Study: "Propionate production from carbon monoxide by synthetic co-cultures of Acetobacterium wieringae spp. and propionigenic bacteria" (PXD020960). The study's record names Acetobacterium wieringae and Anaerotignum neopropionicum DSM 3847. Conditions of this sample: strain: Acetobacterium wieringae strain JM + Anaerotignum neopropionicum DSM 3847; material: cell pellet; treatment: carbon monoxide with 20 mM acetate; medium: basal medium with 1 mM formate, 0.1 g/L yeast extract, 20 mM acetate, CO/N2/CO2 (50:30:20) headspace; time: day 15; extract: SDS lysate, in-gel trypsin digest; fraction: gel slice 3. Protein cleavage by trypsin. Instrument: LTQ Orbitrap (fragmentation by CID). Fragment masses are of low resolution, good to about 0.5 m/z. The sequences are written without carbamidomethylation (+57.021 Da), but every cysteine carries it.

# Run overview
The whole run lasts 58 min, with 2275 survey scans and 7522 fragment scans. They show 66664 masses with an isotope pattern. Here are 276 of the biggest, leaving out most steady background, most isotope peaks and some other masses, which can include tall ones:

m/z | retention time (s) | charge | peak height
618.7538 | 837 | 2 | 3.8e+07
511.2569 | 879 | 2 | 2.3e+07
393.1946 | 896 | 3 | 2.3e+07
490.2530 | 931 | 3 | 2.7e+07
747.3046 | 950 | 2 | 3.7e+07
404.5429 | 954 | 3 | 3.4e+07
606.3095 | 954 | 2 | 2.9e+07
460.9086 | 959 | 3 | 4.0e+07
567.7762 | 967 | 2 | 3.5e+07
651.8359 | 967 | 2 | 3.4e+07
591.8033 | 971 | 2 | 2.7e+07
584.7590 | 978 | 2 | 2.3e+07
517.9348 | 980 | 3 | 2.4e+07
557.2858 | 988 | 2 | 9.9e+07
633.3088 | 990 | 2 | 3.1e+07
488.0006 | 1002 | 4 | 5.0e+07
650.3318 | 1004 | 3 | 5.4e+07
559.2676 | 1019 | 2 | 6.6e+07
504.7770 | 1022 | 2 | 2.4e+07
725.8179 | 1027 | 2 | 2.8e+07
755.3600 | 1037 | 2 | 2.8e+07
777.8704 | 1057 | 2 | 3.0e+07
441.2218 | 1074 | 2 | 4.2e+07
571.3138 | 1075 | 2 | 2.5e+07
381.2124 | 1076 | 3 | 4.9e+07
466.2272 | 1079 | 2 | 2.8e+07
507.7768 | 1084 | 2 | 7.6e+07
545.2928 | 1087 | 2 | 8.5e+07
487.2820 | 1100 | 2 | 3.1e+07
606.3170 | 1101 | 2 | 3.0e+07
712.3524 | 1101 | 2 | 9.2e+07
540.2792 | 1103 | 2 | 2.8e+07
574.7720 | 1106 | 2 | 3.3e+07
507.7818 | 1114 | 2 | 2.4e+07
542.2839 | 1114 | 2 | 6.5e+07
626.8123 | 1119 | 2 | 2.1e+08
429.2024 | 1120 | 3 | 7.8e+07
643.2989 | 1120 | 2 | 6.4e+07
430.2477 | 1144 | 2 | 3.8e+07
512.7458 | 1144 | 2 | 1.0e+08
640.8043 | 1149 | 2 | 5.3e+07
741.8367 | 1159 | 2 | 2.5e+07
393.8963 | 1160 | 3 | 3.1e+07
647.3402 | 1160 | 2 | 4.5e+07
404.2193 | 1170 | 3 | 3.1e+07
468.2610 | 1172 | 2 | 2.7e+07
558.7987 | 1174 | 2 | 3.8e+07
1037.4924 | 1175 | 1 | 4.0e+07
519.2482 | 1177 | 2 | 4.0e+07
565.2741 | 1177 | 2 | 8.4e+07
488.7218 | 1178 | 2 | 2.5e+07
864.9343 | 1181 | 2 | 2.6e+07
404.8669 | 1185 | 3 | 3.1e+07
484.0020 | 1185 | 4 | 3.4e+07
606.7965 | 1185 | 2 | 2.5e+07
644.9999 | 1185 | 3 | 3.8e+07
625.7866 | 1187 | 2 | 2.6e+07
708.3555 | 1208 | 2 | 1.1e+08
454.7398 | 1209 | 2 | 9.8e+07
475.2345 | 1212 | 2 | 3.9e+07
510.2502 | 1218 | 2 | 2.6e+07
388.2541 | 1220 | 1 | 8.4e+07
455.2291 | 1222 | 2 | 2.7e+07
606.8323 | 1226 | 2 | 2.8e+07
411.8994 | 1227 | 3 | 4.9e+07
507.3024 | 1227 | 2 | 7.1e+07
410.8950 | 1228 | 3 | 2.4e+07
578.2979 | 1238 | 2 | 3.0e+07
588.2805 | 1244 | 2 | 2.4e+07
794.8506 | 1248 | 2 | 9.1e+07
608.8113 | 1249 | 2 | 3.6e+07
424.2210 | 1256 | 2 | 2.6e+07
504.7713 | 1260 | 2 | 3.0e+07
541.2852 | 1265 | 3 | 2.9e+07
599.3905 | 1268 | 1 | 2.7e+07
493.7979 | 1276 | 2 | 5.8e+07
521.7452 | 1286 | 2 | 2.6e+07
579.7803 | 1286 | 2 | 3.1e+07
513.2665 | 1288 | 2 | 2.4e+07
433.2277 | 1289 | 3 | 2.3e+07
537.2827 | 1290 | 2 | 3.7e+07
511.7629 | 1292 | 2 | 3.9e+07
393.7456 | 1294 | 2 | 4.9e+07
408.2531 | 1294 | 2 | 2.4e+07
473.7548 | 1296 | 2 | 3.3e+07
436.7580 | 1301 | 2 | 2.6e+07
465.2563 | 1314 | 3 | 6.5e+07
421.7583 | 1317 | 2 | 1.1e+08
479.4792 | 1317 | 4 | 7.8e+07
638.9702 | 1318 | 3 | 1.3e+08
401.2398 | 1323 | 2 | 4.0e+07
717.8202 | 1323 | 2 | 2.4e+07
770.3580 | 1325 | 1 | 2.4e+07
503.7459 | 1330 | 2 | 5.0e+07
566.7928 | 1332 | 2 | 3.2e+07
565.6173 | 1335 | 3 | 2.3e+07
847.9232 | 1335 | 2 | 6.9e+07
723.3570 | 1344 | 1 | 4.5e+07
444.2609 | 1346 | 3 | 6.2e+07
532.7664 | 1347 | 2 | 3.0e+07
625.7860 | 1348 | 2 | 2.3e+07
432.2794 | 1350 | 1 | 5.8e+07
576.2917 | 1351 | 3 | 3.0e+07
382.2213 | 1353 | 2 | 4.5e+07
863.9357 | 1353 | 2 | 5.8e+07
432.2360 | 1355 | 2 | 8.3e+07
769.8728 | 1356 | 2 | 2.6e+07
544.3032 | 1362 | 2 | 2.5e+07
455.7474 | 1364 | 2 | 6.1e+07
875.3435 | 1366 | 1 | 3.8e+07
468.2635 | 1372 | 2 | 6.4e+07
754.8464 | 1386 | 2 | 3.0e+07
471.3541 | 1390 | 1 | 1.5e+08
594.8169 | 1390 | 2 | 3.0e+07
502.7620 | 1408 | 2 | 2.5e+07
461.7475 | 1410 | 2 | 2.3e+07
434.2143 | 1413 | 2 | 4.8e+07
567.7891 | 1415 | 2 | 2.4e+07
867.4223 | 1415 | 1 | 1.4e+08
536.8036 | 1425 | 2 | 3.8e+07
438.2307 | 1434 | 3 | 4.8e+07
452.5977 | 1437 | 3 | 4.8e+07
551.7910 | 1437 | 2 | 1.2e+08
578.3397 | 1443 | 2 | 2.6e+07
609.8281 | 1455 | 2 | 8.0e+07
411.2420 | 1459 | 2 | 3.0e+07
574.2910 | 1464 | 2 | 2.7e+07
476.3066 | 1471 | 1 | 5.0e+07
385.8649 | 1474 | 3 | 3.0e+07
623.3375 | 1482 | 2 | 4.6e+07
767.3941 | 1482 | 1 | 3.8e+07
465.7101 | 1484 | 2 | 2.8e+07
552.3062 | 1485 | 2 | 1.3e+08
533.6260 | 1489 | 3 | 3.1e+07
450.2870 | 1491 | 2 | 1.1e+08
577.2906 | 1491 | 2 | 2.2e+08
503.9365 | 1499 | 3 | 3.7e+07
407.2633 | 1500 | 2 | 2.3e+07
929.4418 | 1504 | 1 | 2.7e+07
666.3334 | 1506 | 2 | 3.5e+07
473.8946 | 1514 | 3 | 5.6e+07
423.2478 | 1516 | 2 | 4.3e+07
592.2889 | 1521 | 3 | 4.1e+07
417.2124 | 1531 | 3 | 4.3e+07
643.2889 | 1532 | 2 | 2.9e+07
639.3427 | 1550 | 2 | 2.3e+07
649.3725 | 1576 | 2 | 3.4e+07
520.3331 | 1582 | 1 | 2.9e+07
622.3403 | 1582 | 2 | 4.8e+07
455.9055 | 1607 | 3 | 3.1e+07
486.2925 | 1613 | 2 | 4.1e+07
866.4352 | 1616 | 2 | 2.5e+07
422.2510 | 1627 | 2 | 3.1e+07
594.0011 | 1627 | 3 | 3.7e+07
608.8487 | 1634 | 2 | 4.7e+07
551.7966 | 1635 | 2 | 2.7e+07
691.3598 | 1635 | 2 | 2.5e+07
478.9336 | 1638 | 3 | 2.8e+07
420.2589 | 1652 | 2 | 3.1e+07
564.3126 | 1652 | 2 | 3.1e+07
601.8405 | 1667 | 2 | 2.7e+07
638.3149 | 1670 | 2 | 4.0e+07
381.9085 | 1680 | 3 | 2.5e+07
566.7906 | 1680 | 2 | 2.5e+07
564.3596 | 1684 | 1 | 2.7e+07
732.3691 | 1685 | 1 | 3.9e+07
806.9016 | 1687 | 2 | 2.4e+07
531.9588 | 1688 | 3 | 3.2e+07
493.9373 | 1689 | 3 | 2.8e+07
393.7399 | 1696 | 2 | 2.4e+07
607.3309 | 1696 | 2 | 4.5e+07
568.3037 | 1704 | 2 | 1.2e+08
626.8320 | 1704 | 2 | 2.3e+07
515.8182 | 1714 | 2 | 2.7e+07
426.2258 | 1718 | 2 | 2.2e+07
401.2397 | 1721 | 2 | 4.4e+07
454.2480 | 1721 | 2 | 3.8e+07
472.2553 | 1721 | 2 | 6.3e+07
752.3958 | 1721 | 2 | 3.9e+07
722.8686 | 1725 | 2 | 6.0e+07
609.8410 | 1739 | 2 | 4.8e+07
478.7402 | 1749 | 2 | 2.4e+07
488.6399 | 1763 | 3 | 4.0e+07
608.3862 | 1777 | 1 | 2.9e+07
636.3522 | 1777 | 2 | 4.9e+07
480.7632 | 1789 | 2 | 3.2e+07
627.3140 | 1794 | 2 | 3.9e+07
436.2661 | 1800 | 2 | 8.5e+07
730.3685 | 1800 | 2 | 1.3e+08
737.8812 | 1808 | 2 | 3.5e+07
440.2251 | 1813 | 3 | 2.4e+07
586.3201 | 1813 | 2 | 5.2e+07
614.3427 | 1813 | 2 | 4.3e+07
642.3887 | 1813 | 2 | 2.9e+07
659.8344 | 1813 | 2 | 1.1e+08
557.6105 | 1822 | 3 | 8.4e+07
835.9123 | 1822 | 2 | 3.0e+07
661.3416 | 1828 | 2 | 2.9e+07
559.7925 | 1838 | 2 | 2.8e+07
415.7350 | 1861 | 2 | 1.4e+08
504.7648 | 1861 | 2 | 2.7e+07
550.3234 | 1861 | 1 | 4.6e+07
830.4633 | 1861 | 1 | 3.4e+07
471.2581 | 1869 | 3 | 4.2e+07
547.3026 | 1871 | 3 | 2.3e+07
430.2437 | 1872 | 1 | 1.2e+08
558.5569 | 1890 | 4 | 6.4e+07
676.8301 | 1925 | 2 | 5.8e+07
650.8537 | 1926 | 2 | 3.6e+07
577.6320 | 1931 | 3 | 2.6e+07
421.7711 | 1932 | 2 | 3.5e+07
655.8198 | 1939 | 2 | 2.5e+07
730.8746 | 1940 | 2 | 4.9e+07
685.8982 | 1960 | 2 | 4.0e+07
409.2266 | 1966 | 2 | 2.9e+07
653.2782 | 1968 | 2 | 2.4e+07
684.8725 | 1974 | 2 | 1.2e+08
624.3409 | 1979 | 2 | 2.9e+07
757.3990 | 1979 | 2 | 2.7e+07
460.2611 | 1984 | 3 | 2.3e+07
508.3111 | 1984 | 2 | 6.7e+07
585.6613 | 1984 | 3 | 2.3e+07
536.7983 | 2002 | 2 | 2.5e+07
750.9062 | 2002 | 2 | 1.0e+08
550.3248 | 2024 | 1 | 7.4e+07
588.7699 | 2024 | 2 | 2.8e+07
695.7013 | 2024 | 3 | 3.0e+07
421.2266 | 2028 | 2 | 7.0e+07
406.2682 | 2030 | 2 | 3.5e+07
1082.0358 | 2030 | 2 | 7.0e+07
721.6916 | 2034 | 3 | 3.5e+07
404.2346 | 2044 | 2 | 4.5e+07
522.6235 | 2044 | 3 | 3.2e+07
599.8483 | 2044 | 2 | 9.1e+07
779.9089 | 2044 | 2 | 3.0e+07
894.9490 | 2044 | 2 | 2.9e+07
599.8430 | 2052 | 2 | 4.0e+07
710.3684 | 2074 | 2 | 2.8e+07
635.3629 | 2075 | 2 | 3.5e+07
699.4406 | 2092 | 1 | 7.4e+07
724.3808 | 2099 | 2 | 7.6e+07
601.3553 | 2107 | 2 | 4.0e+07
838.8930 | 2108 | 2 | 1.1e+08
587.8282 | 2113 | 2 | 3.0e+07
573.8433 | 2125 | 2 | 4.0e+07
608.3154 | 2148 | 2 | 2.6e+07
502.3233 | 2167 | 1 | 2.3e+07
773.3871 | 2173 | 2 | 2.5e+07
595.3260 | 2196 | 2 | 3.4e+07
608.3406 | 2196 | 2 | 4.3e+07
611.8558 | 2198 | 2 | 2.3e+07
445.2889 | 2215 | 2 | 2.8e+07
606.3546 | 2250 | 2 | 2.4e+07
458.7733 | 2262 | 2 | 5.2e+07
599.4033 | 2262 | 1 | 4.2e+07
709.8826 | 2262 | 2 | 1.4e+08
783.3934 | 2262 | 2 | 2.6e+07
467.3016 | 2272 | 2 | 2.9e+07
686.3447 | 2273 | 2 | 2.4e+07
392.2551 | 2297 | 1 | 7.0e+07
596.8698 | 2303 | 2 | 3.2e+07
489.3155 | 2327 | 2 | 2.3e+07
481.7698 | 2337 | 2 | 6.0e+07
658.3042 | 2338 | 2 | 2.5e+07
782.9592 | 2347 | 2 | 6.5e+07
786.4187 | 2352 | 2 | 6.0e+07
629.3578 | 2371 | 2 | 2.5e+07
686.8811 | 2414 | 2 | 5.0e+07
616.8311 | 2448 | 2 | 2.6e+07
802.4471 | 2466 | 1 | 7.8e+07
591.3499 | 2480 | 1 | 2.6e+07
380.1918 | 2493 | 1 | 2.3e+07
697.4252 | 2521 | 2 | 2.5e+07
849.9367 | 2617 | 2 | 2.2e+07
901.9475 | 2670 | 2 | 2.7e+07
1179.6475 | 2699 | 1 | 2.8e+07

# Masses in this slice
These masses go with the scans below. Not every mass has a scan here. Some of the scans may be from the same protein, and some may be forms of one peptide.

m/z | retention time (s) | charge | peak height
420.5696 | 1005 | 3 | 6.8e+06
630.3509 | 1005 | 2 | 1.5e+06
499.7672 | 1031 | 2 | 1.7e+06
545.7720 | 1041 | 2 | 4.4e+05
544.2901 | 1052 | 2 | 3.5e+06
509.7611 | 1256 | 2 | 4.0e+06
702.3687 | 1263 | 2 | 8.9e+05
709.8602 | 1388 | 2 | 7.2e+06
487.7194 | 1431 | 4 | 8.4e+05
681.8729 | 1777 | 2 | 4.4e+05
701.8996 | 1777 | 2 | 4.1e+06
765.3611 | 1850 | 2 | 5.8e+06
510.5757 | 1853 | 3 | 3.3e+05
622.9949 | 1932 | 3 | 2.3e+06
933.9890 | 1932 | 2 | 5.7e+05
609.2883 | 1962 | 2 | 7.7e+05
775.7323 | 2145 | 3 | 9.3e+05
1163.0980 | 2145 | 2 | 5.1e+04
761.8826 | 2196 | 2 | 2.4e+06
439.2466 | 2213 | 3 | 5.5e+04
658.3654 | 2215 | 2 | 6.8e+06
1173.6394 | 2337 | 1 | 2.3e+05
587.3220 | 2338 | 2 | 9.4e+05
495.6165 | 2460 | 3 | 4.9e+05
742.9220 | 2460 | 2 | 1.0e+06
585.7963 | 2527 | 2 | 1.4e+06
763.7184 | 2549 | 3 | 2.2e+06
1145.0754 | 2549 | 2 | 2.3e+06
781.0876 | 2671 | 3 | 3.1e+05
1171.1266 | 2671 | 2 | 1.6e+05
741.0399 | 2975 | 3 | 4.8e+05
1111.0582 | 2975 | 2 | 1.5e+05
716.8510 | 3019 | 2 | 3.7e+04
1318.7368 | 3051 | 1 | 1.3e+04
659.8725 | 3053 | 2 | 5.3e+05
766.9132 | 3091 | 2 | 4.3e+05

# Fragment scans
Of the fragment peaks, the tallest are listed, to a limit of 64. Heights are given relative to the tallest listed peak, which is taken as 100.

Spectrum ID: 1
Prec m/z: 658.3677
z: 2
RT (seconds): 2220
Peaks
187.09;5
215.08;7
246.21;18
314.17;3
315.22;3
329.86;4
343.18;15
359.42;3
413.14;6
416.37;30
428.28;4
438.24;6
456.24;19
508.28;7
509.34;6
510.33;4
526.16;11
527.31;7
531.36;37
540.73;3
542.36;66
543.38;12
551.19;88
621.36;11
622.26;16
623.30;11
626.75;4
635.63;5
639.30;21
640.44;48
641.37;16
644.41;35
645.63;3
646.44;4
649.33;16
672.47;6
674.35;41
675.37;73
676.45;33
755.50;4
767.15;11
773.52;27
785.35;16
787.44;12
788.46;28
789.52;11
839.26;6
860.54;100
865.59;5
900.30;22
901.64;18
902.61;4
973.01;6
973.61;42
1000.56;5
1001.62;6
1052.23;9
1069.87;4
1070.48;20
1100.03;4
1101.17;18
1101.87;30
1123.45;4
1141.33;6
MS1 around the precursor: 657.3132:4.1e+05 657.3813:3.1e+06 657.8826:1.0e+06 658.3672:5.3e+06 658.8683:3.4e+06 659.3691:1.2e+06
Peak annotations:
187.09: a(2)
215.08: b(2)
246.21: y(2)
315.22: a(3)
343.18: b(3)
359.42: y(3)
416.37: y(4)
428.28: a(4)
438.24: b(4)-H2O
456.24: b(4)
526.16: b(5)-NH3
531.36: y(5)
551.19: y(10)++
644.41: y(6)
649.33: parent-H2O++
672.47: b(6)
755.50: y(7)-H2O
773.52: y(7)
785.35: b(7)
860.54: y(8)
900.30: b(8)
973.61: y(9)
1070.48: b(10)
1101.87: y(10)
Proposed peptide: TIQISELDGLAR
Estimated probability: 0.99
From: Nucleotide exchange factor GrpE (grpE, A0A5D0WP51, Acetobacterium wieringae)

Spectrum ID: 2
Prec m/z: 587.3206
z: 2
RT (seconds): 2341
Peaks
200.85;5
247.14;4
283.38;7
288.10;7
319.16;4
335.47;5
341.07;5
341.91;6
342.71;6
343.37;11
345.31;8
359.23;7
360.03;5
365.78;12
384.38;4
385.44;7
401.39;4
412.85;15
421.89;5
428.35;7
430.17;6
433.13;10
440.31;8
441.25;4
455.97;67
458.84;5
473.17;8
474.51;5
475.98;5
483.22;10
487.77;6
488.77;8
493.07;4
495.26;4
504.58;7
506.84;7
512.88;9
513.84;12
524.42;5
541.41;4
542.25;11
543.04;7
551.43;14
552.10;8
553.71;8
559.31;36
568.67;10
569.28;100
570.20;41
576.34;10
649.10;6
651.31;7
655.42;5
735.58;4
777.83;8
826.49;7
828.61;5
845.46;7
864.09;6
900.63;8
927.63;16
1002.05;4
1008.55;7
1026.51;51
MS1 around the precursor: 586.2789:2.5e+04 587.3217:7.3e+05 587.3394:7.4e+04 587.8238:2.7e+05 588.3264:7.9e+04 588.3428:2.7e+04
Peak annotations:
247.14: y(2)
473.17: b(6)
845.46: y(8)
927.63: b(10)
1008.55: b(11)-H2O
1026.51: b(11)
Proposed peptide: TVGAGSVIEIVE
Estimated probability: 0.90
From: Elongation factor Tu (tuf, A0A136WDQ3, Anaerotignum neopropionicum)

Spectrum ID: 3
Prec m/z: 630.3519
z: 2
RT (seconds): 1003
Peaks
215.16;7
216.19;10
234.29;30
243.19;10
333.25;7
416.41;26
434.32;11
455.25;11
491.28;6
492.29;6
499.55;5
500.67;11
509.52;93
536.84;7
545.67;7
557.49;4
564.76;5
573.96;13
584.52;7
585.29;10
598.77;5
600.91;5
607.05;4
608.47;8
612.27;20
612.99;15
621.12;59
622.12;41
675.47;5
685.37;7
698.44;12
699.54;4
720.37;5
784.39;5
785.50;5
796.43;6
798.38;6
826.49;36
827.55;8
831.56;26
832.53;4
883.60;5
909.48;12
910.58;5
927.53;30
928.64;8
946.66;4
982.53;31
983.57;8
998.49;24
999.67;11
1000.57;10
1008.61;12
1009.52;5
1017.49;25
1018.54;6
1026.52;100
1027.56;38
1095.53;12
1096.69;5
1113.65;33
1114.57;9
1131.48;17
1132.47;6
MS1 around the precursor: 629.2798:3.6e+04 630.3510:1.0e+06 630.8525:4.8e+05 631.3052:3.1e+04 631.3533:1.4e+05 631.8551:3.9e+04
Peak annotations:
215.16: a(2)
216.19: y(2)-H2O
234.29: y(2)
243.19: b(2)
333.25: y(3)
416.41: y(7)++
434.32: y(4)
509.52: y(9)++
573.96: y(10)++
585.29: b(5)
621.12: parent-H2O++
675.47: y(6)
698.44: b(6)
699.54: b(6) isotope
826.49: b(7)
827.55: b(7) isotope
831.56: y(7)
832.53: y(7) isotope
909.48: b(8)-H2O
927.53: b(8)
946.66: y(8)
1008.61: b(9)-H2O
1017.49: y(9)
1018.54: y(9) isotope
1026.52: b(9)
1027.56: b(9) isotope
1113.65: b(10)
1114.57: b(10) isotope
Proposed peptide: IEADRLQTVSK
Estimated probability: 0.99
From: Peptidoglycan DD-metalloendopeptidase family protein (FXB42_08500, A0A5D0WQ24, Acetobacterium wieringae)

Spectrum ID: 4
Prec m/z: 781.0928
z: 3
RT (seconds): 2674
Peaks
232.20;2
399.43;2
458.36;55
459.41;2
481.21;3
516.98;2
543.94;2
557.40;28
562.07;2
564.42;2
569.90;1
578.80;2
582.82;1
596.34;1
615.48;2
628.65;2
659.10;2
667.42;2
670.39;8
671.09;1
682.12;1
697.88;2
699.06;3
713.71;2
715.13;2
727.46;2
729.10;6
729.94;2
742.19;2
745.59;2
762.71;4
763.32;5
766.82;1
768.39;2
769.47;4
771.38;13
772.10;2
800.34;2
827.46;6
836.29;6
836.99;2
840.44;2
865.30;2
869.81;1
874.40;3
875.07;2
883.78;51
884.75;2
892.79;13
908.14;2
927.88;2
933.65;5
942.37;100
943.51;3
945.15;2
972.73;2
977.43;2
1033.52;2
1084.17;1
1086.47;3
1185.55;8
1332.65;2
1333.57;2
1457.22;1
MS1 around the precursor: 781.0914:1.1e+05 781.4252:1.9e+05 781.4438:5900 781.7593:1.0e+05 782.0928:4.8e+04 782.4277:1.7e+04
Peak annotations:
399.43: b(4)
458.36: y(4)
459.41: y(4) isotope
557.40: y(5)
670.39: y(6)
771.38: y(7)
827.46: b(16)-H2O++
836.29: b(16)++
883.78: b(17)-H2O++
892.79: b(17)++
933.65: b(18)-H2O++
942.37: b(18)++
1086.47: b(10)
1185.55: b(11)
Proposed peptide: EIVGQSPDFIVSQGITLVPEGR
Estimated probability: 0.90
From: High-affinity branched-chain amino acid transport ATP-binding protein LivF (livF_1, A0A136WHC8, Anaerotignum neopropionicum)

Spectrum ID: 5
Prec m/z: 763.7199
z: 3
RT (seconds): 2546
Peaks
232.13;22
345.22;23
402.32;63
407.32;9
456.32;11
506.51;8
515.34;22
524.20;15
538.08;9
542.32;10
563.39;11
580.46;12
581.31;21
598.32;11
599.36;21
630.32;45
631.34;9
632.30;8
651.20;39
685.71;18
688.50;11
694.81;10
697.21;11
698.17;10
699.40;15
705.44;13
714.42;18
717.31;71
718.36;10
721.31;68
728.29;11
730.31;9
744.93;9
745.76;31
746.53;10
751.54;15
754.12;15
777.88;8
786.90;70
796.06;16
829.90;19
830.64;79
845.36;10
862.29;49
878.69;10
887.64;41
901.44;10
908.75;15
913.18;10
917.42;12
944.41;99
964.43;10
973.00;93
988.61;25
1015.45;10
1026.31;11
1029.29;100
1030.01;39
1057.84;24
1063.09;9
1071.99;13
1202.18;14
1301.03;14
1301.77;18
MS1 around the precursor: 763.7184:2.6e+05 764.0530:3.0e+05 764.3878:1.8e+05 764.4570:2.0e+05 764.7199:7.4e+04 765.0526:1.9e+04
Peak annotations:
232.13: y(2)
345.22: y(3)
402.32: y(4)
456.32: b(5)
515.34: y(5)
542.32: a(6)
630.32: y(6)
631.34: y(6) isotope
651.20: b(12)++
694.81: b(13)++
699.40: b(7) or y(7)-H2O
714.42: y(14)++
717.31: y(7)
718.36: y(7) isotope
721.31: b(14)-H2O++
730.31: b(14)++
777.88: b(15)-H2O++
786.90: b(15)++
796.06: y(15)++
830.64: b(16)++ or y(8)
845.36: b(8)-NH3
862.29: b(8)
887.64: b(17)++
901.44: y(9)
917.42: y(17)++
944.41: b(18)++
973.00: b(19)++
988.61: y(10)
1029.29: b(20)++
1301.77: b(12)
Proposed peptide: EAAALNEYPENVSALSDLGIGR
Estimated probability: 0.99
From: Amino acid ABC transporter substrate-binding protein (fliY_3, A0A1F2PCX5, Acetobacterium wieringae)

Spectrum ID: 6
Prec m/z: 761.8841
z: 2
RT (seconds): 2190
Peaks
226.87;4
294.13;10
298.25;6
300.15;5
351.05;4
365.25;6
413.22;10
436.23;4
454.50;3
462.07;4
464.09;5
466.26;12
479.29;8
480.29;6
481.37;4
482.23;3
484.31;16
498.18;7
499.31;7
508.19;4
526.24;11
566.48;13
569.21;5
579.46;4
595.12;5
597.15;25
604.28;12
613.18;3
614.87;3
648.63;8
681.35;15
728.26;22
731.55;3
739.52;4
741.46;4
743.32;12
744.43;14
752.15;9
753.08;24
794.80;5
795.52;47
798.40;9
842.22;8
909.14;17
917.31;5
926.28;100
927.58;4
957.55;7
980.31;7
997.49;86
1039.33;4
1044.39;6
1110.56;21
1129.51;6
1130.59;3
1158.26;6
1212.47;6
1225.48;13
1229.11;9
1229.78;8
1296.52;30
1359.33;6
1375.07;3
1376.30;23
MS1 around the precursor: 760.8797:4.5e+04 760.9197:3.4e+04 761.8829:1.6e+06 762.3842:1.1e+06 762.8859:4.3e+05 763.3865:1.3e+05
Peak annotations:
294.13: y(2)
298.25: b(3)
365.25: y(3)
413.22: b(4)
462.07: y(4)-NH3
479.29: y(4)
498.18: a(5)
508.19: b(5)-H2O
526.24: b(5)
566.48: y(5)
569.21: a(6)
579.46: b(6)-H2O
597.15: b(6)
604.28: y(11)-H2O++
613.18: y(11)++
648.63: y(12)++
681.35: y(6)
728.26: b(7)
753.08: parent-H2O++
795.52: y(7)
842.22: b(8)
926.28: y(8)
957.55: b(9)
980.31: y(9)-NH3
997.49: y(9)
1044.39: b(10)
1110.56: y(10)
1212.47: b(12)-NH3
1225.48: y(11)
1296.52: y(12)
Proposed peptide: ILADLAMNDSNAFK
Estimated probability: 0.99
From: Large ribosomal subunit protein bL20 (rplT, A0A5D0WJ32, Acetobacterium wieringae)

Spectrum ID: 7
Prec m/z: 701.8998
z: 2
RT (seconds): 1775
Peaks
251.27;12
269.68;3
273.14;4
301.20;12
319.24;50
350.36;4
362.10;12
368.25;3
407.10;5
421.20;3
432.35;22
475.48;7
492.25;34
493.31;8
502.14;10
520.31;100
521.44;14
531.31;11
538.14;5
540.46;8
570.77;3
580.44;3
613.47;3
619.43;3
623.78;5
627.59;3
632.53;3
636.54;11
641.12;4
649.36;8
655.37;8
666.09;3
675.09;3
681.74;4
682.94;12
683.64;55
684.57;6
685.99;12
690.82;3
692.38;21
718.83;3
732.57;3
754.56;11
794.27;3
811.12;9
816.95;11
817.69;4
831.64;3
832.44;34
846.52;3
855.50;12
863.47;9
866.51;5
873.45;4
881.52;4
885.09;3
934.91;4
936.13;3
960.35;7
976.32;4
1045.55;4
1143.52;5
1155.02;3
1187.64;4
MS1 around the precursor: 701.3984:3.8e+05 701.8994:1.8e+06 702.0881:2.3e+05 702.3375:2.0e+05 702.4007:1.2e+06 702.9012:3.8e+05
Peak annotations:
531.31: y(5)-NH3
540.46: b(5)
613.47: a(6)
636.54: b(12)++
649.36: y(6)
754.56: b(7)
846.52: y(8)-NH3
855.50: b(8)
863.47: y(8)
1143.52: b(11)
Proposed peptide: KAQVITLTSSNQL
Estimated probability: 0.90
From: Nucleotide exchange factor GrpE (grpE, A0A5D0WP51, Acetobacterium wieringae)

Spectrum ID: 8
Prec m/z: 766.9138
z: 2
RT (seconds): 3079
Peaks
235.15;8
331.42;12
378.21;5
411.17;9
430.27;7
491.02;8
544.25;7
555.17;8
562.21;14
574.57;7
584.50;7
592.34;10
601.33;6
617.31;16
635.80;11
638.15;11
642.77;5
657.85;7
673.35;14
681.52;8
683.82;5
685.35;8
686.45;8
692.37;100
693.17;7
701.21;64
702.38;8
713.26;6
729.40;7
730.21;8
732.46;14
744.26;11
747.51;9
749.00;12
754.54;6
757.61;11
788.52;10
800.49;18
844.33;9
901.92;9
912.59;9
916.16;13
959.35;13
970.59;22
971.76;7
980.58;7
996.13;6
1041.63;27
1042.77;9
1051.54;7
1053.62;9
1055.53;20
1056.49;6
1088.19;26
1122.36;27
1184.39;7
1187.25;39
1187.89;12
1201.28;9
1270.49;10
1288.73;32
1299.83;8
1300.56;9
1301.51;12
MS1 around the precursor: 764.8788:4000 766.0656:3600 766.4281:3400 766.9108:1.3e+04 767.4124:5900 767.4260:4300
Peak annotations:
411.17: b(4)
617.31: y(6)
730.21: y(7)
757.61: parent-H2O++
844.33: y(8)
916.16: b(8)
959.35: y(9)
1088.19: b(10)
1122.36: y(10)
1187.25: b(11)
1270.49: b(12)-H2O
1288.73: b(12)
Proposed peptide: VTPIYDNLGDVTLL
Estimated probability: 0.99
From: Nucleotide exchange factor GrpE (grpE, A0A5D0WP51, Acetobacterium wieringae)

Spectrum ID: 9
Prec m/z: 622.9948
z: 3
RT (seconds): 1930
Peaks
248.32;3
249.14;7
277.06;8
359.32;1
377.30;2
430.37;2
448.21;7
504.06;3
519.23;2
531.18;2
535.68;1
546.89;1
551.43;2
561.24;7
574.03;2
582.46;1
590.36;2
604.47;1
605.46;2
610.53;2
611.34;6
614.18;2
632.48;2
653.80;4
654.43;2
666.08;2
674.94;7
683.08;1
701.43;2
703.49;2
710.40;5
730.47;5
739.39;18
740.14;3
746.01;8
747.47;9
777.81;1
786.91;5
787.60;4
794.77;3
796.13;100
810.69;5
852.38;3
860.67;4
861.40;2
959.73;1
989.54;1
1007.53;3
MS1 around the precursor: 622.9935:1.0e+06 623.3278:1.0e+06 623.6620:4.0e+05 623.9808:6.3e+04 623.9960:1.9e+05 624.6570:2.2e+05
Peak annotations:
248.32: y(2)
249.14: a(2)
277.06: b(2)
448.21: y(4)
653.80: b(12)++
674.94: y(13)++
710.40: b(13)++
739.39: y(14)++
746.01: b(14)++
747.47: y(7)
786.91: y(15)-H2O++
796.13: y(15)++
810.69: b(15)++
860.67: y(8)
1007.53: b(9)
Proposed peptide: YIIESDKASLDALAETK
Estimated probability: 0.99
From: Peptidoglycan DD-metalloendopeptidase family protein (FXB42_08500, A0A5D0WQ24, Acetobacterium wieringae)

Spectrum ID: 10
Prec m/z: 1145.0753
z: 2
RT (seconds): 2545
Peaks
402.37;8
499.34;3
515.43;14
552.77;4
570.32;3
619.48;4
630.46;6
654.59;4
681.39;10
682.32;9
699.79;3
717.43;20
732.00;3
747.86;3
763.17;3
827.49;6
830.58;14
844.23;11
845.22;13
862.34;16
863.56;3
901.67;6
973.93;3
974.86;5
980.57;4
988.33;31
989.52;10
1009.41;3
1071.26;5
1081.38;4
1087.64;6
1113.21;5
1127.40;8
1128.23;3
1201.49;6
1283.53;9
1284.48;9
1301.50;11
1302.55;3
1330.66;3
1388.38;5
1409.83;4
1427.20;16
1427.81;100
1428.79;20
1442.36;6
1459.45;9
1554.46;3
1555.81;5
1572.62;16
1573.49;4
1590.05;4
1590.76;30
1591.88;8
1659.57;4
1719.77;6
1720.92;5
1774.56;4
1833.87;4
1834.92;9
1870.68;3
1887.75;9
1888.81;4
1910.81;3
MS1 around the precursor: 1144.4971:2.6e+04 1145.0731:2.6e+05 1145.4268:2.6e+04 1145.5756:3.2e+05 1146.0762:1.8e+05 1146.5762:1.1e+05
Same neutral mass as scan 5, in a different charge state and at about the same time. Shared peaks include that scan's b(8), b(12), y(4), y(5), y(6), y(7), y(9) and y(10).
Peak annotations:
402.37: y(4)
515.43: y(5)
570.32: b(6)
630.46: y(6)
681.39: b(7)-H2O
717.43: y(7)
830.58: y(8)
844.23: b(8)-H2O
845.22: b(8)-NH3
862.34: b(8)
901.67: y(9)
973.93: y(18)++
988.33: y(10)
989.52: y(10) isotope
1009.41: y(19)++
1071.26: b(10)-NH3
1087.64: y(11)
1201.49: y(12)
1283.53: b(12)-H2O
1284.48: b(12)-NH3
1301.50: b(12)
1302.55: b(12) isotope
1330.66: y(13)
1409.83: y(14)-H2O
1427.81: y(14)
1428.79: y(14) isotope
1459.45: b(14)
1555.81: b(15)-NH3
1572.62: b(15)
1573.49: b(15) isotope
1590.76: y(15)
1591.88: y(15) isotope
1659.57: b(16)
1719.77: y(16)
1720.92: y(16) isotope
1833.87: y(17)
1870.68: b(18)-NH3
1887.75: b(18)
1888.81: b(18) isotope
Proposed peptide: EAAALNEYPENVSALSDLGIGR
Estimated probability: 0.99
From: Amino acid ABC transporter substrate-binding protein (fliY_3, A0A1F2PCX5, Acetobacterium wieringae)

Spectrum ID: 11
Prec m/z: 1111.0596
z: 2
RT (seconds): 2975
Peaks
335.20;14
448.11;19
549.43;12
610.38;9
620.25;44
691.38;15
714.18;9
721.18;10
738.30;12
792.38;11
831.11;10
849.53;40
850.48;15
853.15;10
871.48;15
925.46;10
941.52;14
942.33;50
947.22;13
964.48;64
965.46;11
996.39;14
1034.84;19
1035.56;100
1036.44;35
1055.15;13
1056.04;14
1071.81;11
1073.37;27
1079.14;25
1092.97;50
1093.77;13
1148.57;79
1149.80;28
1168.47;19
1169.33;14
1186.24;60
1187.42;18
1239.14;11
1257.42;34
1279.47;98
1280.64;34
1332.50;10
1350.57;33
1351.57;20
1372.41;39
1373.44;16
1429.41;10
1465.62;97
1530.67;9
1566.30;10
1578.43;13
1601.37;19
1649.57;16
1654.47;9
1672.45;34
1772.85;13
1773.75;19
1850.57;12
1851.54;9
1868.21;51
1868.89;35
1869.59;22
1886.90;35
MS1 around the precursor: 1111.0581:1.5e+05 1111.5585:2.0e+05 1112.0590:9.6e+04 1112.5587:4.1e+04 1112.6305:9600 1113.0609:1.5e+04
Peak annotations:
335.20: y(3)
448.11: y(4)
549.43: y(5)
620.25: y(6)
691.38: y(7)
738.30: b(7)-H2O
792.38: y(8)
849.53: y(9)
850.48: y(9) isotope
853.15: b(8)-H2O
871.48: b(8)
925.46: b(9)-NH3
942.33: b(9)
947.22: y(19)++ or y(10)-NH3
964.48: y(10)
965.46: y(10) isotope
996.39: y(20)++
1035.56: y(11)
1036.44: y(11) isotope
1073.37: b(10)
1148.57: y(12)
1168.47: b(11)-H2O
1169.33: b(11)-H2O isotope
1186.24: b(11)
1187.42: b(11) isotope
1257.42: b(12)
1279.47: y(13)
1280.64: y(13) isotope
1332.50: y(14)-H2O
1350.57: y(14)
1351.57: y(14) isotope
1372.41: b(13)
1373.44: b(13) isotope
1429.41: b(14)
1465.62: y(15)
1530.67: b(15)
1649.57: y(17)
1672.45: b(17)
1773.75: b(18)
1868.89: b(19)-H2O
1886.90: b(19)
Proposed peptide: TQVQDALDAMIADGTAATISTK
Estimated probability: 0.99
From: Amino acid ABC transporter substrate-binding protein (fliY_3, A0A1F2PCX5, Acetobacterium wieringae)

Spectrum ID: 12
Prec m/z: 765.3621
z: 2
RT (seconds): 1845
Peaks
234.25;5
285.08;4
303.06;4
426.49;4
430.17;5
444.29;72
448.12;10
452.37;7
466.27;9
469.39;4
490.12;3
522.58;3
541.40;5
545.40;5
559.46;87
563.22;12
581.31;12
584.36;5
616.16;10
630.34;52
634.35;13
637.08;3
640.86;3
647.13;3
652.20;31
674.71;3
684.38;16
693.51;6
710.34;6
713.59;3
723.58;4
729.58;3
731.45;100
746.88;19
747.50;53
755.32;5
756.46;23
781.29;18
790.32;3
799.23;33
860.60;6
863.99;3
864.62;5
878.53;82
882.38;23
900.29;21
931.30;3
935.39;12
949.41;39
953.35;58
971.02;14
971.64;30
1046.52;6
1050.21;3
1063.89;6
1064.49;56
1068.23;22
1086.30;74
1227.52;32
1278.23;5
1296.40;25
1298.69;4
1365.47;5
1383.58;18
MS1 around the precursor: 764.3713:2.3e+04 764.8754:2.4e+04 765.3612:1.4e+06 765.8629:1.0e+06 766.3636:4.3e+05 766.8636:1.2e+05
Peak annotations:
234.25: y(2)
285.08: b(4)-H2O
303.06: b(4)
444.29: y(4)
448.12: b(5)-H2O
466.27: b(5)
541.40: y(5)-H2O
559.46: y(5)
563.22: b(6)-H2O
581.31: b(6)
630.34: y(6)
634.35: b(7)-H2O
652.20: b(7)
684.38: y(13)-H2O++
693.51: y(13)++
731.45: y(7)
756.46: parent-H2O++
781.29: b(8)-H2O
799.23: b(8)
860.60: y(8)-H2O
878.53: y(8)
882.38: b(9)-H2O
900.29: b(9)
931.30: y(9)-H2O
949.41: y(9)
953.35: b(10)-H2O
1046.52: y(10)-H2O
1064.49: y(10)
1068.23: b(11)-H2O
1086.30: b(11)
1227.52: y(11)
1296.40: b(13)
1298.69: y(12)
1365.47: b(14)-H2O
1383.58: b(14)
Proposed peptide: GSSAYDAFTADPISK
Estimated probability: 0.99
From: Amino acid ABC transporter substrate-binding protein (fliY_3, A0A1F2PCX5, Acetobacterium wieringae)

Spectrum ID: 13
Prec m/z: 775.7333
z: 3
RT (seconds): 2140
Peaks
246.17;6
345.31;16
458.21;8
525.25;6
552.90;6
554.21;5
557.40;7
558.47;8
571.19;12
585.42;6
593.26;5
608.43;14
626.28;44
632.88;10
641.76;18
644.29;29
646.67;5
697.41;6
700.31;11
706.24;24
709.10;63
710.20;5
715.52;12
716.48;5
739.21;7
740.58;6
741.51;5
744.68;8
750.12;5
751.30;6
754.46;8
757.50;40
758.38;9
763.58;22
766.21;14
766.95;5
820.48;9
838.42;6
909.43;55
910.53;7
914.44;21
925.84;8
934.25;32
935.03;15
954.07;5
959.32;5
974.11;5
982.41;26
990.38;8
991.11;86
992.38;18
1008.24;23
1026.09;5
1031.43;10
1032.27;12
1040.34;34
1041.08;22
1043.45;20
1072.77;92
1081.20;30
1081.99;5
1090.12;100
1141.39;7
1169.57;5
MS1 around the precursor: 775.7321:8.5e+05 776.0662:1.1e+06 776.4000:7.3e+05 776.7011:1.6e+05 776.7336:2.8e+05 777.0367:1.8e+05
Peak annotations:
246.17: y(2)
345.31: y(3)
458.21: y(4) or b(4)-NH3
557.40: y(5)
585.42: b(10)++
632.88: b(11)-H2O++
641.76: b(11)++
697.41: b(12)-H2O++
706.24: b(12)++
709.10: y(12)++
744.68: y(13)++
754.46: b(13)-H2O++
763.58: b(13)++
838.42: b(7)
909.43: b(8)
910.53: b(8) isotope
914.44: y(8)
934.25: b(16)++
982.41: b(17)-NH3++ or b(17)-H2O++
991.11: b(17)++
1031.43: b(18)-H2O++
1040.34: b(18)++
1043.45: y(9)
1081.20: b(19)-H2O++
1090.12: b(19)++
1169.57: b(10)
Proposed peptide: KQAM(+15.99)DFTAPYLENDQVIVVK
Estimated probability: 0.99
From: Amino acid ABC transporter substrate-binding protein (fliY_3, A0A1F2PCX5, Acetobacterium wieringae)

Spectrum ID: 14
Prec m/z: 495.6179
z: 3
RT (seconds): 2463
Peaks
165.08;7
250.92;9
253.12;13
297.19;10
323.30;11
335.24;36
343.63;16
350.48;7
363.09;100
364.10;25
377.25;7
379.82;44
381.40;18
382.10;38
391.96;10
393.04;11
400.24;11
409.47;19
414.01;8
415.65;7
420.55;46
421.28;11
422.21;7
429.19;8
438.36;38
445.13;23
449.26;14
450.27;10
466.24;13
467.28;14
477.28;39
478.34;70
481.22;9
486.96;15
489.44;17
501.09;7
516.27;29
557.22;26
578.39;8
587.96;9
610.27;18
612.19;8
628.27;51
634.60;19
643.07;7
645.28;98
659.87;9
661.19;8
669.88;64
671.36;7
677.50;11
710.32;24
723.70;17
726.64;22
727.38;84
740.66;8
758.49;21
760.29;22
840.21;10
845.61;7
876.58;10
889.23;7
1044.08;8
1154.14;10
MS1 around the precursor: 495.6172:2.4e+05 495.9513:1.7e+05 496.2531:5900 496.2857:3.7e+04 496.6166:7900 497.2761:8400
Peak annotations:
297.19: b(3)-H2O
323.30: y(6)++
379.82: y(7)++
420.55: b(8)++
429.19: y(8)++
445.13: y(4)
516.27: y(5)
557.22: b(5)
610.27: b(6)-H2O
628.27: b(6)
634.60: b(12)++
645.28: y(6)
669.88: b(13)++
677.50: y(13)-H2O++
710.32: b(7)-NH3
727.38: b(7)
758.49: y(7)
Proposed peptide: INSEIAVLEANIAK
Estimated probability: 0.99
From: Peptidoglycan DD-metalloendopeptidase family protein (FXB42_08500, A0A5D0WQ24, Acetobacterium wieringae)

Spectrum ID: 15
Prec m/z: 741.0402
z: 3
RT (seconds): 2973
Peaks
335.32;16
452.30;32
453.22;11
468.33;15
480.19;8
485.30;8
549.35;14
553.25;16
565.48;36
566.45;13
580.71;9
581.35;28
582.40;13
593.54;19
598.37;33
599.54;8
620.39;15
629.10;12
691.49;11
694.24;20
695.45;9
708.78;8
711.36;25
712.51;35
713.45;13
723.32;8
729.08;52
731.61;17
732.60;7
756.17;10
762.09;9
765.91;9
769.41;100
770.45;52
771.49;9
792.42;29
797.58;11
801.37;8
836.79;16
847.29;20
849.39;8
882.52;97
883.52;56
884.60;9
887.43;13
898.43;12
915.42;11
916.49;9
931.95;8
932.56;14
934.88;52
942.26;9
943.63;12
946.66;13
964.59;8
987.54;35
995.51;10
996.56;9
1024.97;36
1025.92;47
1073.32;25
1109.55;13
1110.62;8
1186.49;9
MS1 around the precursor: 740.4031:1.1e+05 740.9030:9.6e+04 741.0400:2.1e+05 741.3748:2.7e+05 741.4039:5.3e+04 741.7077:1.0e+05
Same neutral mass as scan 11, at another charge and at about the same time. Shared peaks include that scan's b(11), y(3), y(5), y(6), y(7), y(8), y(9) and y(10).
Peak annotations:
335.32: y(3)
549.35: y(5)
620.39: y(6)
691.49: y(7)
765.91: b(15)++
792.42: y(8)
801.37: b(16)++
836.79: b(17)++
849.39: y(9)
887.43: b(18)++
934.88: b(19)-H2O++
964.59: y(10)
987.54: b(20)++
1073.32: b(10)
1186.49: b(11)
Proposed peptide: TQVQDALDAMIADGTAATISTK
Estimated probability: 0.99
From: Amino acid ABC transporter substrate-binding protein (fliY_3, A0A1F2PCX5, Acetobacterium wieringae)

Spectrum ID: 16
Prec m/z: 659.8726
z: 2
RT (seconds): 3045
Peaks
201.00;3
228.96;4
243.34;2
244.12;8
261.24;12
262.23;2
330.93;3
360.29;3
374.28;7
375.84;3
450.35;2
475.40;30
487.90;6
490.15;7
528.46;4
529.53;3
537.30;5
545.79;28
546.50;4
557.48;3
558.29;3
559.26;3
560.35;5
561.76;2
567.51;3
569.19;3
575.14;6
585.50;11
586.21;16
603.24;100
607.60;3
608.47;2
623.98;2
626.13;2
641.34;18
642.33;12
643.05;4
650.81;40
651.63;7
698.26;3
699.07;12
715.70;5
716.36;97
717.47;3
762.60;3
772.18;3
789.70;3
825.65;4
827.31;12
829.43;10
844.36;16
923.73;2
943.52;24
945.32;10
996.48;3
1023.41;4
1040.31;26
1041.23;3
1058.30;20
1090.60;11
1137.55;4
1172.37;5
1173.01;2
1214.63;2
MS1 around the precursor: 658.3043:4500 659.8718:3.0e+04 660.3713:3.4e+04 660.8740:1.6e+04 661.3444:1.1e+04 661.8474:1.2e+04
Peak annotations:
201.00: a(2)
228.96: b(2)
244.12: y(2)-NH3
261.24: y(2)
374.28: y(3)
475.40: y(4)
490.15: b(4)
545.79: y(9)++
586.21: b(5)-NH3 or y(5)-NH3
603.24: y(5)
650.81: parent-H2O++
716.36: y(6)
717.47: y(6) isotope
827.31: b(7)-NH3
829.43: y(7)
844.36: b(7)
943.52: y(8)
945.32: b(8)
1090.60: y(9)
Proposed peptide: DIFNIIQTINK
Estimated probability: 0.99
From: High-affinity branched-chain amino acid transport ATP-binding protein LivF (livF_1, A0A136WHC8, Anaerotignum neopropionicum)

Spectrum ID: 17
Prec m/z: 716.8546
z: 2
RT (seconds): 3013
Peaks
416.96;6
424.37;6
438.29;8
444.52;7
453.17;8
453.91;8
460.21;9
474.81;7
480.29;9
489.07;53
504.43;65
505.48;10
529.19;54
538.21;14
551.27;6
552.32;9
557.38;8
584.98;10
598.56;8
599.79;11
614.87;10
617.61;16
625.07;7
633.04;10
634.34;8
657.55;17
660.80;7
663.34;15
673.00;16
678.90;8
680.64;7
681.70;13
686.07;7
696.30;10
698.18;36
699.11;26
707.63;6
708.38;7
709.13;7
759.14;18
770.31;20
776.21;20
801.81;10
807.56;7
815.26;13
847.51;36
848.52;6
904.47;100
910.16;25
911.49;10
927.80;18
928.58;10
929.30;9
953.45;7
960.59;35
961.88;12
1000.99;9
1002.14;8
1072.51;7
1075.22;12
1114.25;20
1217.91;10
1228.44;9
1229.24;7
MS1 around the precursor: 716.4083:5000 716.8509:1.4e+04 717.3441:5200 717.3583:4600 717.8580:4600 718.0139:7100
Peak annotations:
529.19: y(4)
663.34: b(6)
770.31: y(6)
776.21: b(7)
904.47: b(8)
1228.44: b(11)
1229.24: b(11) isotope
Proposed peptide: MGM(+15.99)EVVLQPINW
Estimated probability: 0.90
Lower-ranked matches: M(+15.99)GMEVVLQPINW 0.10
These differ only in where the modification sits.
From: Amino acid ABC transporter substrate-binding protein (fliY_3, A0A1F2PCX5, Acetobacterium wieringae)

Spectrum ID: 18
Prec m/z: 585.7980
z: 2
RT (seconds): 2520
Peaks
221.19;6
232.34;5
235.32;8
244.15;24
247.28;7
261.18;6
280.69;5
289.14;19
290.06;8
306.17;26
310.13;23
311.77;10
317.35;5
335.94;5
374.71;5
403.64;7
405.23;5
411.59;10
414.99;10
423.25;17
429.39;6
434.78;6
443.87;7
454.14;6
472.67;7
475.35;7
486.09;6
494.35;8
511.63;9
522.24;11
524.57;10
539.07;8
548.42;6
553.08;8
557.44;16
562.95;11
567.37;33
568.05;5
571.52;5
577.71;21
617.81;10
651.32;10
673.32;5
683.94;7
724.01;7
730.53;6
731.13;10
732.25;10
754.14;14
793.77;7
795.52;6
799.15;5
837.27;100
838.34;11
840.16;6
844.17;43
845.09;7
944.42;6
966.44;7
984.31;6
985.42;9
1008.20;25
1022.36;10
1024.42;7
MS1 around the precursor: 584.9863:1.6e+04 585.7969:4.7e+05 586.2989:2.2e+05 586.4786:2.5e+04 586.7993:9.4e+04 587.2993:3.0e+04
Peak annotations:
306.17: a(2)
310.13: y(2)
405.23: y(3)-H2O
423.25: y(3)
651.32: y(5)
837.27: y(7)
838.34: y(7) isotope
966.44: y(8)-H2O
1024.42: b(8)
Proposed peptide: WFGEDIIYK
Estimated probability: 0.99
From: Amino acid ABC transporter substrate-binding protein (fliY_3, A0A1F2PCX5, Acetobacterium wieringae)

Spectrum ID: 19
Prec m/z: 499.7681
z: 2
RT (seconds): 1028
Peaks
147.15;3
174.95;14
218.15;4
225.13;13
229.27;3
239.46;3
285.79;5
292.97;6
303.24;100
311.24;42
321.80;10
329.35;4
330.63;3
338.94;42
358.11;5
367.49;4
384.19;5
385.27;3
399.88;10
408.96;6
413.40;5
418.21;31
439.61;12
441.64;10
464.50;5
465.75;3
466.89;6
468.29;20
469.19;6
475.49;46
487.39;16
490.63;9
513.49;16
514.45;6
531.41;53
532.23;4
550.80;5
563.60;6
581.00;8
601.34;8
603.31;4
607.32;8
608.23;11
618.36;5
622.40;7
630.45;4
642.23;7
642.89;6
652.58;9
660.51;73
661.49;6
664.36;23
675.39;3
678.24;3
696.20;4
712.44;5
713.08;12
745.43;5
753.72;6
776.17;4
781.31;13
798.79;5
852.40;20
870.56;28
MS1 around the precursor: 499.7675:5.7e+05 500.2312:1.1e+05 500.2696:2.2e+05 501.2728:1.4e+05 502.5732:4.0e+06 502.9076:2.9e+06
Peak annotations:
147.15: y(1)
303.24: y(2)
338.94: b(4)
399.88: y(7)-H2O++
418.21: y(3)
468.29: b(5)
469.19: b(5) isotope
490.63: parent-H2O++
531.41: y(4)
532.23: y(4) isotope
660.51: y(5)
661.49: y(5) isotope
678.24: b(7)-H2O
696.20: b(7)
852.40: b(8)
870.56: y(8)-NH3
Proposed peptide: (-17.03)-QAGVEIDRK
Estimated probability: 0.99
From: Large ribosomal subunit protein bL20 (rplT, A0A5D0WJ32, Acetobacterium wieringae)

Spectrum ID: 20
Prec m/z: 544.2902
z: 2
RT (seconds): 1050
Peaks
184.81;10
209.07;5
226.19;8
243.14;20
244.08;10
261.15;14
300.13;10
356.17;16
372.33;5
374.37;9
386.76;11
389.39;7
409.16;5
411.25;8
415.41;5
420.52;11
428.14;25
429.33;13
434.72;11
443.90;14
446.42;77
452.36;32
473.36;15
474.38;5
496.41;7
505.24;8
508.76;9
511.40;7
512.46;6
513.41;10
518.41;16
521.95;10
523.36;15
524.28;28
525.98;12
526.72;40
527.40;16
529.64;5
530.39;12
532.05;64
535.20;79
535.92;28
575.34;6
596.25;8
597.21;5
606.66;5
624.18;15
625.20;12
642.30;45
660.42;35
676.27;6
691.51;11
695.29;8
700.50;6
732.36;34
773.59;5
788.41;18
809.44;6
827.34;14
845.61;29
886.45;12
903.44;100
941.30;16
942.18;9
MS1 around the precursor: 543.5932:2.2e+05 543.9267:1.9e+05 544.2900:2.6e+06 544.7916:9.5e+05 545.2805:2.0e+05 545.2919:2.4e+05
Peak annotations:
243.14: y(2)-H2O
261.15: y(2)
300.13: b(3)
389.39: y(3)
411.25: b(4)-NH3
428.14: b(4)
446.42: y(4)
452.36: y(8)++
508.76: y(9)++
523.36: b(5)-H2O
524.28: b(5)-NH3
535.20: parent-H2O++
624.18: b(6)-H2O
642.30: b(6)
660.42: y(6)
788.41: y(7)
809.44: b(8)-H2O
827.34: b(8)
886.45: y(8)-NH3
903.44: y(8)
941.30: b(9)
942.18: b(9) isotope
Proposed peptide: AIDQLTGQNK
Estimated probability: 0.99
From: Nucleotide exchange factor GrpE (grpE, A0A5D0WP51, Acetobacterium wieringae)

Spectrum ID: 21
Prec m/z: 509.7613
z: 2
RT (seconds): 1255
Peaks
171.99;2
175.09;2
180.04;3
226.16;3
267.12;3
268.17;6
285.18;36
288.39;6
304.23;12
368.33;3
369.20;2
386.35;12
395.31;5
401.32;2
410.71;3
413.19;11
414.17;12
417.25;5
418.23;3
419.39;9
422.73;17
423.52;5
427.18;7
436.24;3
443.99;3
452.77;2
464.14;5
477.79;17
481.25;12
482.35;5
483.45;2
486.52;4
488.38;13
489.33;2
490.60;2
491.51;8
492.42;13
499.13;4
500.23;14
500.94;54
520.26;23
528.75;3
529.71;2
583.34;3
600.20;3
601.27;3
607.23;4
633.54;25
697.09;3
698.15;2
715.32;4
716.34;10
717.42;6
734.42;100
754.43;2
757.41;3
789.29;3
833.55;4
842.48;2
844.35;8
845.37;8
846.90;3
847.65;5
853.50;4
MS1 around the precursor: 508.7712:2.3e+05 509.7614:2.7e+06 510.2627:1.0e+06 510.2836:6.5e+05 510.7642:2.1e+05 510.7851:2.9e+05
Peak annotations:
175.09: y(1)
267.12: b(3)-H2O
268.17: b(3)-NH3
285.18: b(3)
304.23: y(2)
368.33: b(4)-H2O
386.35: b(4)
401.32: y(3)-H2O
419.39: y(3)
481.25: b(5)-H2O
500.94: parent-H2O++
520.26: y(4)
583.34: b(6)-NH3
633.54: y(5)
715.32: b(7)
716.34: y(6)-H2O
734.42: y(6)
844.35: b(8)
847.65: y(7)
Proposed peptide: NGLTITDER
Estimated probability: 0.99
From: Amino acid ABC transporter substrate-binding protein (fliY_3, A0A1F2PCX5, Acetobacterium wieringae)

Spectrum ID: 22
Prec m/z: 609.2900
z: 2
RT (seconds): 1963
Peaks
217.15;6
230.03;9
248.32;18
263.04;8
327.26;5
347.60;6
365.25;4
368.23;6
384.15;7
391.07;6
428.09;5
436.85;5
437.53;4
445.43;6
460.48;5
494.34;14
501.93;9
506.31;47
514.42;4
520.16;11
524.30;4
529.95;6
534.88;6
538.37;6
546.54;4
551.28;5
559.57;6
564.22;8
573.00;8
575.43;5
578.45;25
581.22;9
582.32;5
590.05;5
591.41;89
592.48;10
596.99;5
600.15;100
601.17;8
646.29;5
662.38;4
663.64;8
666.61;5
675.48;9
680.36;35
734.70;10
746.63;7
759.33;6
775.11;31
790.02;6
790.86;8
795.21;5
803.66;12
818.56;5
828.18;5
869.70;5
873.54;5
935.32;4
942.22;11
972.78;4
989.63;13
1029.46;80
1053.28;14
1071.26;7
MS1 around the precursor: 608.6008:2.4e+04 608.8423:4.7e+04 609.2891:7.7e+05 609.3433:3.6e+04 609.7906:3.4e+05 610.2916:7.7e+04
Peak annotations:
248.32: y(2) or a(3)
391.07: b(4)
494.34: y(4)
506.31: y(9)-H2O++
520.16: b(5)-H2O
581.22: a(6)
600.15: parent-H2O++
662.38: y(6)-H2O
680.36: y(6)
1029.46: y(9)
Proposed peptide: TSSDFADFVTK
Estimated probability: 0.99
From: Peptidoglycan DD-metalloendopeptidase family protein (FXB42_08500, A0A5D0WQ24, Acetobacterium wieringae)

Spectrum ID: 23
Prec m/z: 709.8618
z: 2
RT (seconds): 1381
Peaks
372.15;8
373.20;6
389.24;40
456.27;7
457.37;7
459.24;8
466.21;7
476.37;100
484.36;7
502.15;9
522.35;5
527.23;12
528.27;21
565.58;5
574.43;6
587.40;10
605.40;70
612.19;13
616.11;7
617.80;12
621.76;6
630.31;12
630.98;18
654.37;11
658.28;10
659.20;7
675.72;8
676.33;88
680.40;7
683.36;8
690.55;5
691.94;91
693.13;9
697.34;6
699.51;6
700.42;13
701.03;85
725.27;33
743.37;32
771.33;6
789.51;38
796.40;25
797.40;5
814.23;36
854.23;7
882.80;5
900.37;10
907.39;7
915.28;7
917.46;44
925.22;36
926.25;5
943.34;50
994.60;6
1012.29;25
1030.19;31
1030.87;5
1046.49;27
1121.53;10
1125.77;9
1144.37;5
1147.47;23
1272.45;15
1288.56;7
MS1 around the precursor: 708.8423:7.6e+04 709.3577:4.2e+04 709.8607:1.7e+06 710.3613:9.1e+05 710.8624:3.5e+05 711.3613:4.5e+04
Peak annotations:
372.15: y(3)-NH3
389.24: y(3)
476.37: y(4)
484.36: b(5)-H2O
502.15: b(5)
574.43: y(10)++
587.40: y(5)-H2O
605.40: y(5)
612.19: b(6)-H2O
630.31: b(6)
630.98: y(11)++
658.28: y(6)-H2O
676.33: y(6)
701.03: parent-H2O++
743.37: b(7)
771.33: y(7)-H2O
789.51: y(7)
796.40: b(8)-H2O
814.23: b(8)
900.37: y(8)-NH3
917.46: y(8)
943.34: b(9)
1046.49: y(9)
1144.37: b(11)
1147.47: y(10)
1272.45: b(12)
Proposed peptide: ASLTEQLAESNQK
Estimated probability: 0.99
From: Peptidoglycan DD-metalloendopeptidase family protein (FXB42_08500, A0A5D0WQ24, Acetobacterium wieringae)

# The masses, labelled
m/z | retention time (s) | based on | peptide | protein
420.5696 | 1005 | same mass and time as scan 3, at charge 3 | IEADRLQTVSK | Peptidoglycan DD-metalloendopeptidase family protein (A0A5D0WQ24)
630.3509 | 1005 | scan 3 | IEADRLQTVSK | Peptidoglycan DD-metalloendopeptidase family protein (A0A5D0WQ24)
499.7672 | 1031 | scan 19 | (-17.03)-QAGVEIDRK | rplT
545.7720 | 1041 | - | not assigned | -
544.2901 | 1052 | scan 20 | AIDQLTGQNK | grpE
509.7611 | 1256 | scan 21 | NGLTITDER | Amino acid ABC transporter substrate-binding protein (A0A1F2PCX5)
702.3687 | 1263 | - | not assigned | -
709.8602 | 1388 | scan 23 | ASLTEQLAESNQK | Peptidoglycan DD-metalloendopeptidase family protein (A0A5D0WQ24)
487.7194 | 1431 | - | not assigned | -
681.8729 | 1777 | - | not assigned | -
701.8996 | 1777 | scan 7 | KAQVITLTSSNQL | grpE
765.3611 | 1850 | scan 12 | GSSAYDAFTADPISK | Amino acid ABC transporter substrate-binding protein (A0A1F2PCX5)
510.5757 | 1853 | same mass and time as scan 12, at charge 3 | GSSAYDAFTADPISK | Amino acid ABC transporter substrate-binding protein (A0A1F2PCX5)
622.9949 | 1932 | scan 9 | YIIESDKASLDALAETK | Peptidoglycan DD-metalloendopeptidase family protein (A0A5D0WQ24)
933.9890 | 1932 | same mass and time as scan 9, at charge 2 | YIIESDKASLDALAETK | Peptidoglycan DD-metalloendopeptidase family protein (A0A5D0WQ24)
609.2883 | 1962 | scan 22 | TSSDFADFVTK | Peptidoglycan DD-metalloendopeptidase family protein (A0A5D0WQ24)
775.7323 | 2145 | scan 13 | KQAM(+15.99)DFTAPYLENDQVIVVK | Amino acid ABC transporter substrate-binding protein (A0A1F2PCX5)
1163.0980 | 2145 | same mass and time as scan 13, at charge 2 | KQAM(+15.99)DFTAPYLENDQVIVVK | Amino acid ABC transporter substrate-binding protein (A0A1F2PCX5)
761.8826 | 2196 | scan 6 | ILADLAMNDSNAFK | rplT
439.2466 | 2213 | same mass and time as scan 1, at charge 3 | TIQISELDGLAR | grpE
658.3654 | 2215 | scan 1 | TIQISELDGLAR | grpE
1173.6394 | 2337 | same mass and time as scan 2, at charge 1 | TVGAGSVIEIVE | tuf
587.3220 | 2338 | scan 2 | TVGAGSVIEIVE | tuf
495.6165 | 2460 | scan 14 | INSEIAVLEANIAK | Peptidoglycan DD-metalloendopeptidase family protein (A0A5D0WQ24)
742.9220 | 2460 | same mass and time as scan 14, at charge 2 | INSEIAVLEANIAK | Peptidoglycan DD-metalloendopeptidase family protein (A0A5D0WQ24)
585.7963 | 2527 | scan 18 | WFGEDIIYK | Amino acid ABC transporter substrate-binding protein (A0A1F2PCX5)
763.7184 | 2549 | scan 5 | EAAALNEYPENVSALSDLGIGR | Amino acid ABC transporter substrate-binding protein (A0A1F2PCX5)
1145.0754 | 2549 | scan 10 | EAAALNEYPENVSALSDLGIGR | Amino acid ABC transporter substrate-binding protein (A0A1F2PCX5)
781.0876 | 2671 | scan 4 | EIVGQSPDFIVSQGITLVPEGR | High-affinity branched-chain amino acid transport ATP-binding protein LivF (A0A136WHC8)
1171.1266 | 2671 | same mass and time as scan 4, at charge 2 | EIVGQSPDFIVSQGITLVPEGR | High-affinity branched-chain amino acid transport ATP-binding protein LivF (A0A136WHC8)
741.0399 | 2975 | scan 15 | TQVQDALDAMIADGTAATISTK | Amino acid ABC transporter substrate-binding protein (A0A1F2PCX5)
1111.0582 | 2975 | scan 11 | TQVQDALDAMIADGTAATISTK | Amino acid ABC transporter substrate-binding protein (A0A1F2PCX5)
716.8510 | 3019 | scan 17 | MGM(+15.99)EVVLQPINW (site uncertain) | Amino acid ABC transporter substrate-binding protein (A0A1F2PCX5)
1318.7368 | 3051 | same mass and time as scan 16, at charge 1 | DIFNIIQTINK | High-affinity branched-chain amino acid transport ATP-binding protein LivF (A0A136WHC8)
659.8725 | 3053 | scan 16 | DIFNIIQTINK | High-affinity branched-chain amino acid transport ATP-binding protein LivF (A0A136WHC8)
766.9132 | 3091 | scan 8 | VTPIYDNLGDVTLL | grpE

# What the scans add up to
- Scans 1, 7, 8 and 20: 4 peptides of Nucleotide exchange factor GrpE (grpE, A0A5D0WP51, Acetobacterium wieringae). These scans cover residues 76-89, 141-152, 177-186 and 211-223 of its 223 residues.
- Scans 3, 9, 14, 22 and 23: 5 peptides of Peptidoglycan DD-metalloendopeptidase family protein (FXB42_08500, A0A5D0WQ24, Acetobacterium wieringae). These scans cover residues 27-39, 78-91, 131-141, 147-163 and 173-183 of its 389 residues.
- Scans 4 and 16: 2 peptides of High-affinity branched-chain amino acid transport ATP-binding protein LivF (livF_1, A0A136WHC8, Anaerotignum neopropionicum). These scans cover residues 67-88 and 173-183 of its 237 residues.
- Scans 5, 10, 11, 12, 13, 15, 17, 18 and 21: 7 peptides of Amino acid ABC transporter substrate-binding protein (fliY_3, A0A1F2PCX5, Acetobacterium wieringae). These scans cover residues 76-87, 104-132, 153-189 and 236-266 of its 268 residues.
- Scans 6 and 19: 2 peptides of Large ribosomal subunit protein bL20 (rplT, A0A5D0WJ32, Acetobacterium wieringae). These scans cover residues 85-107 of its 118 residues.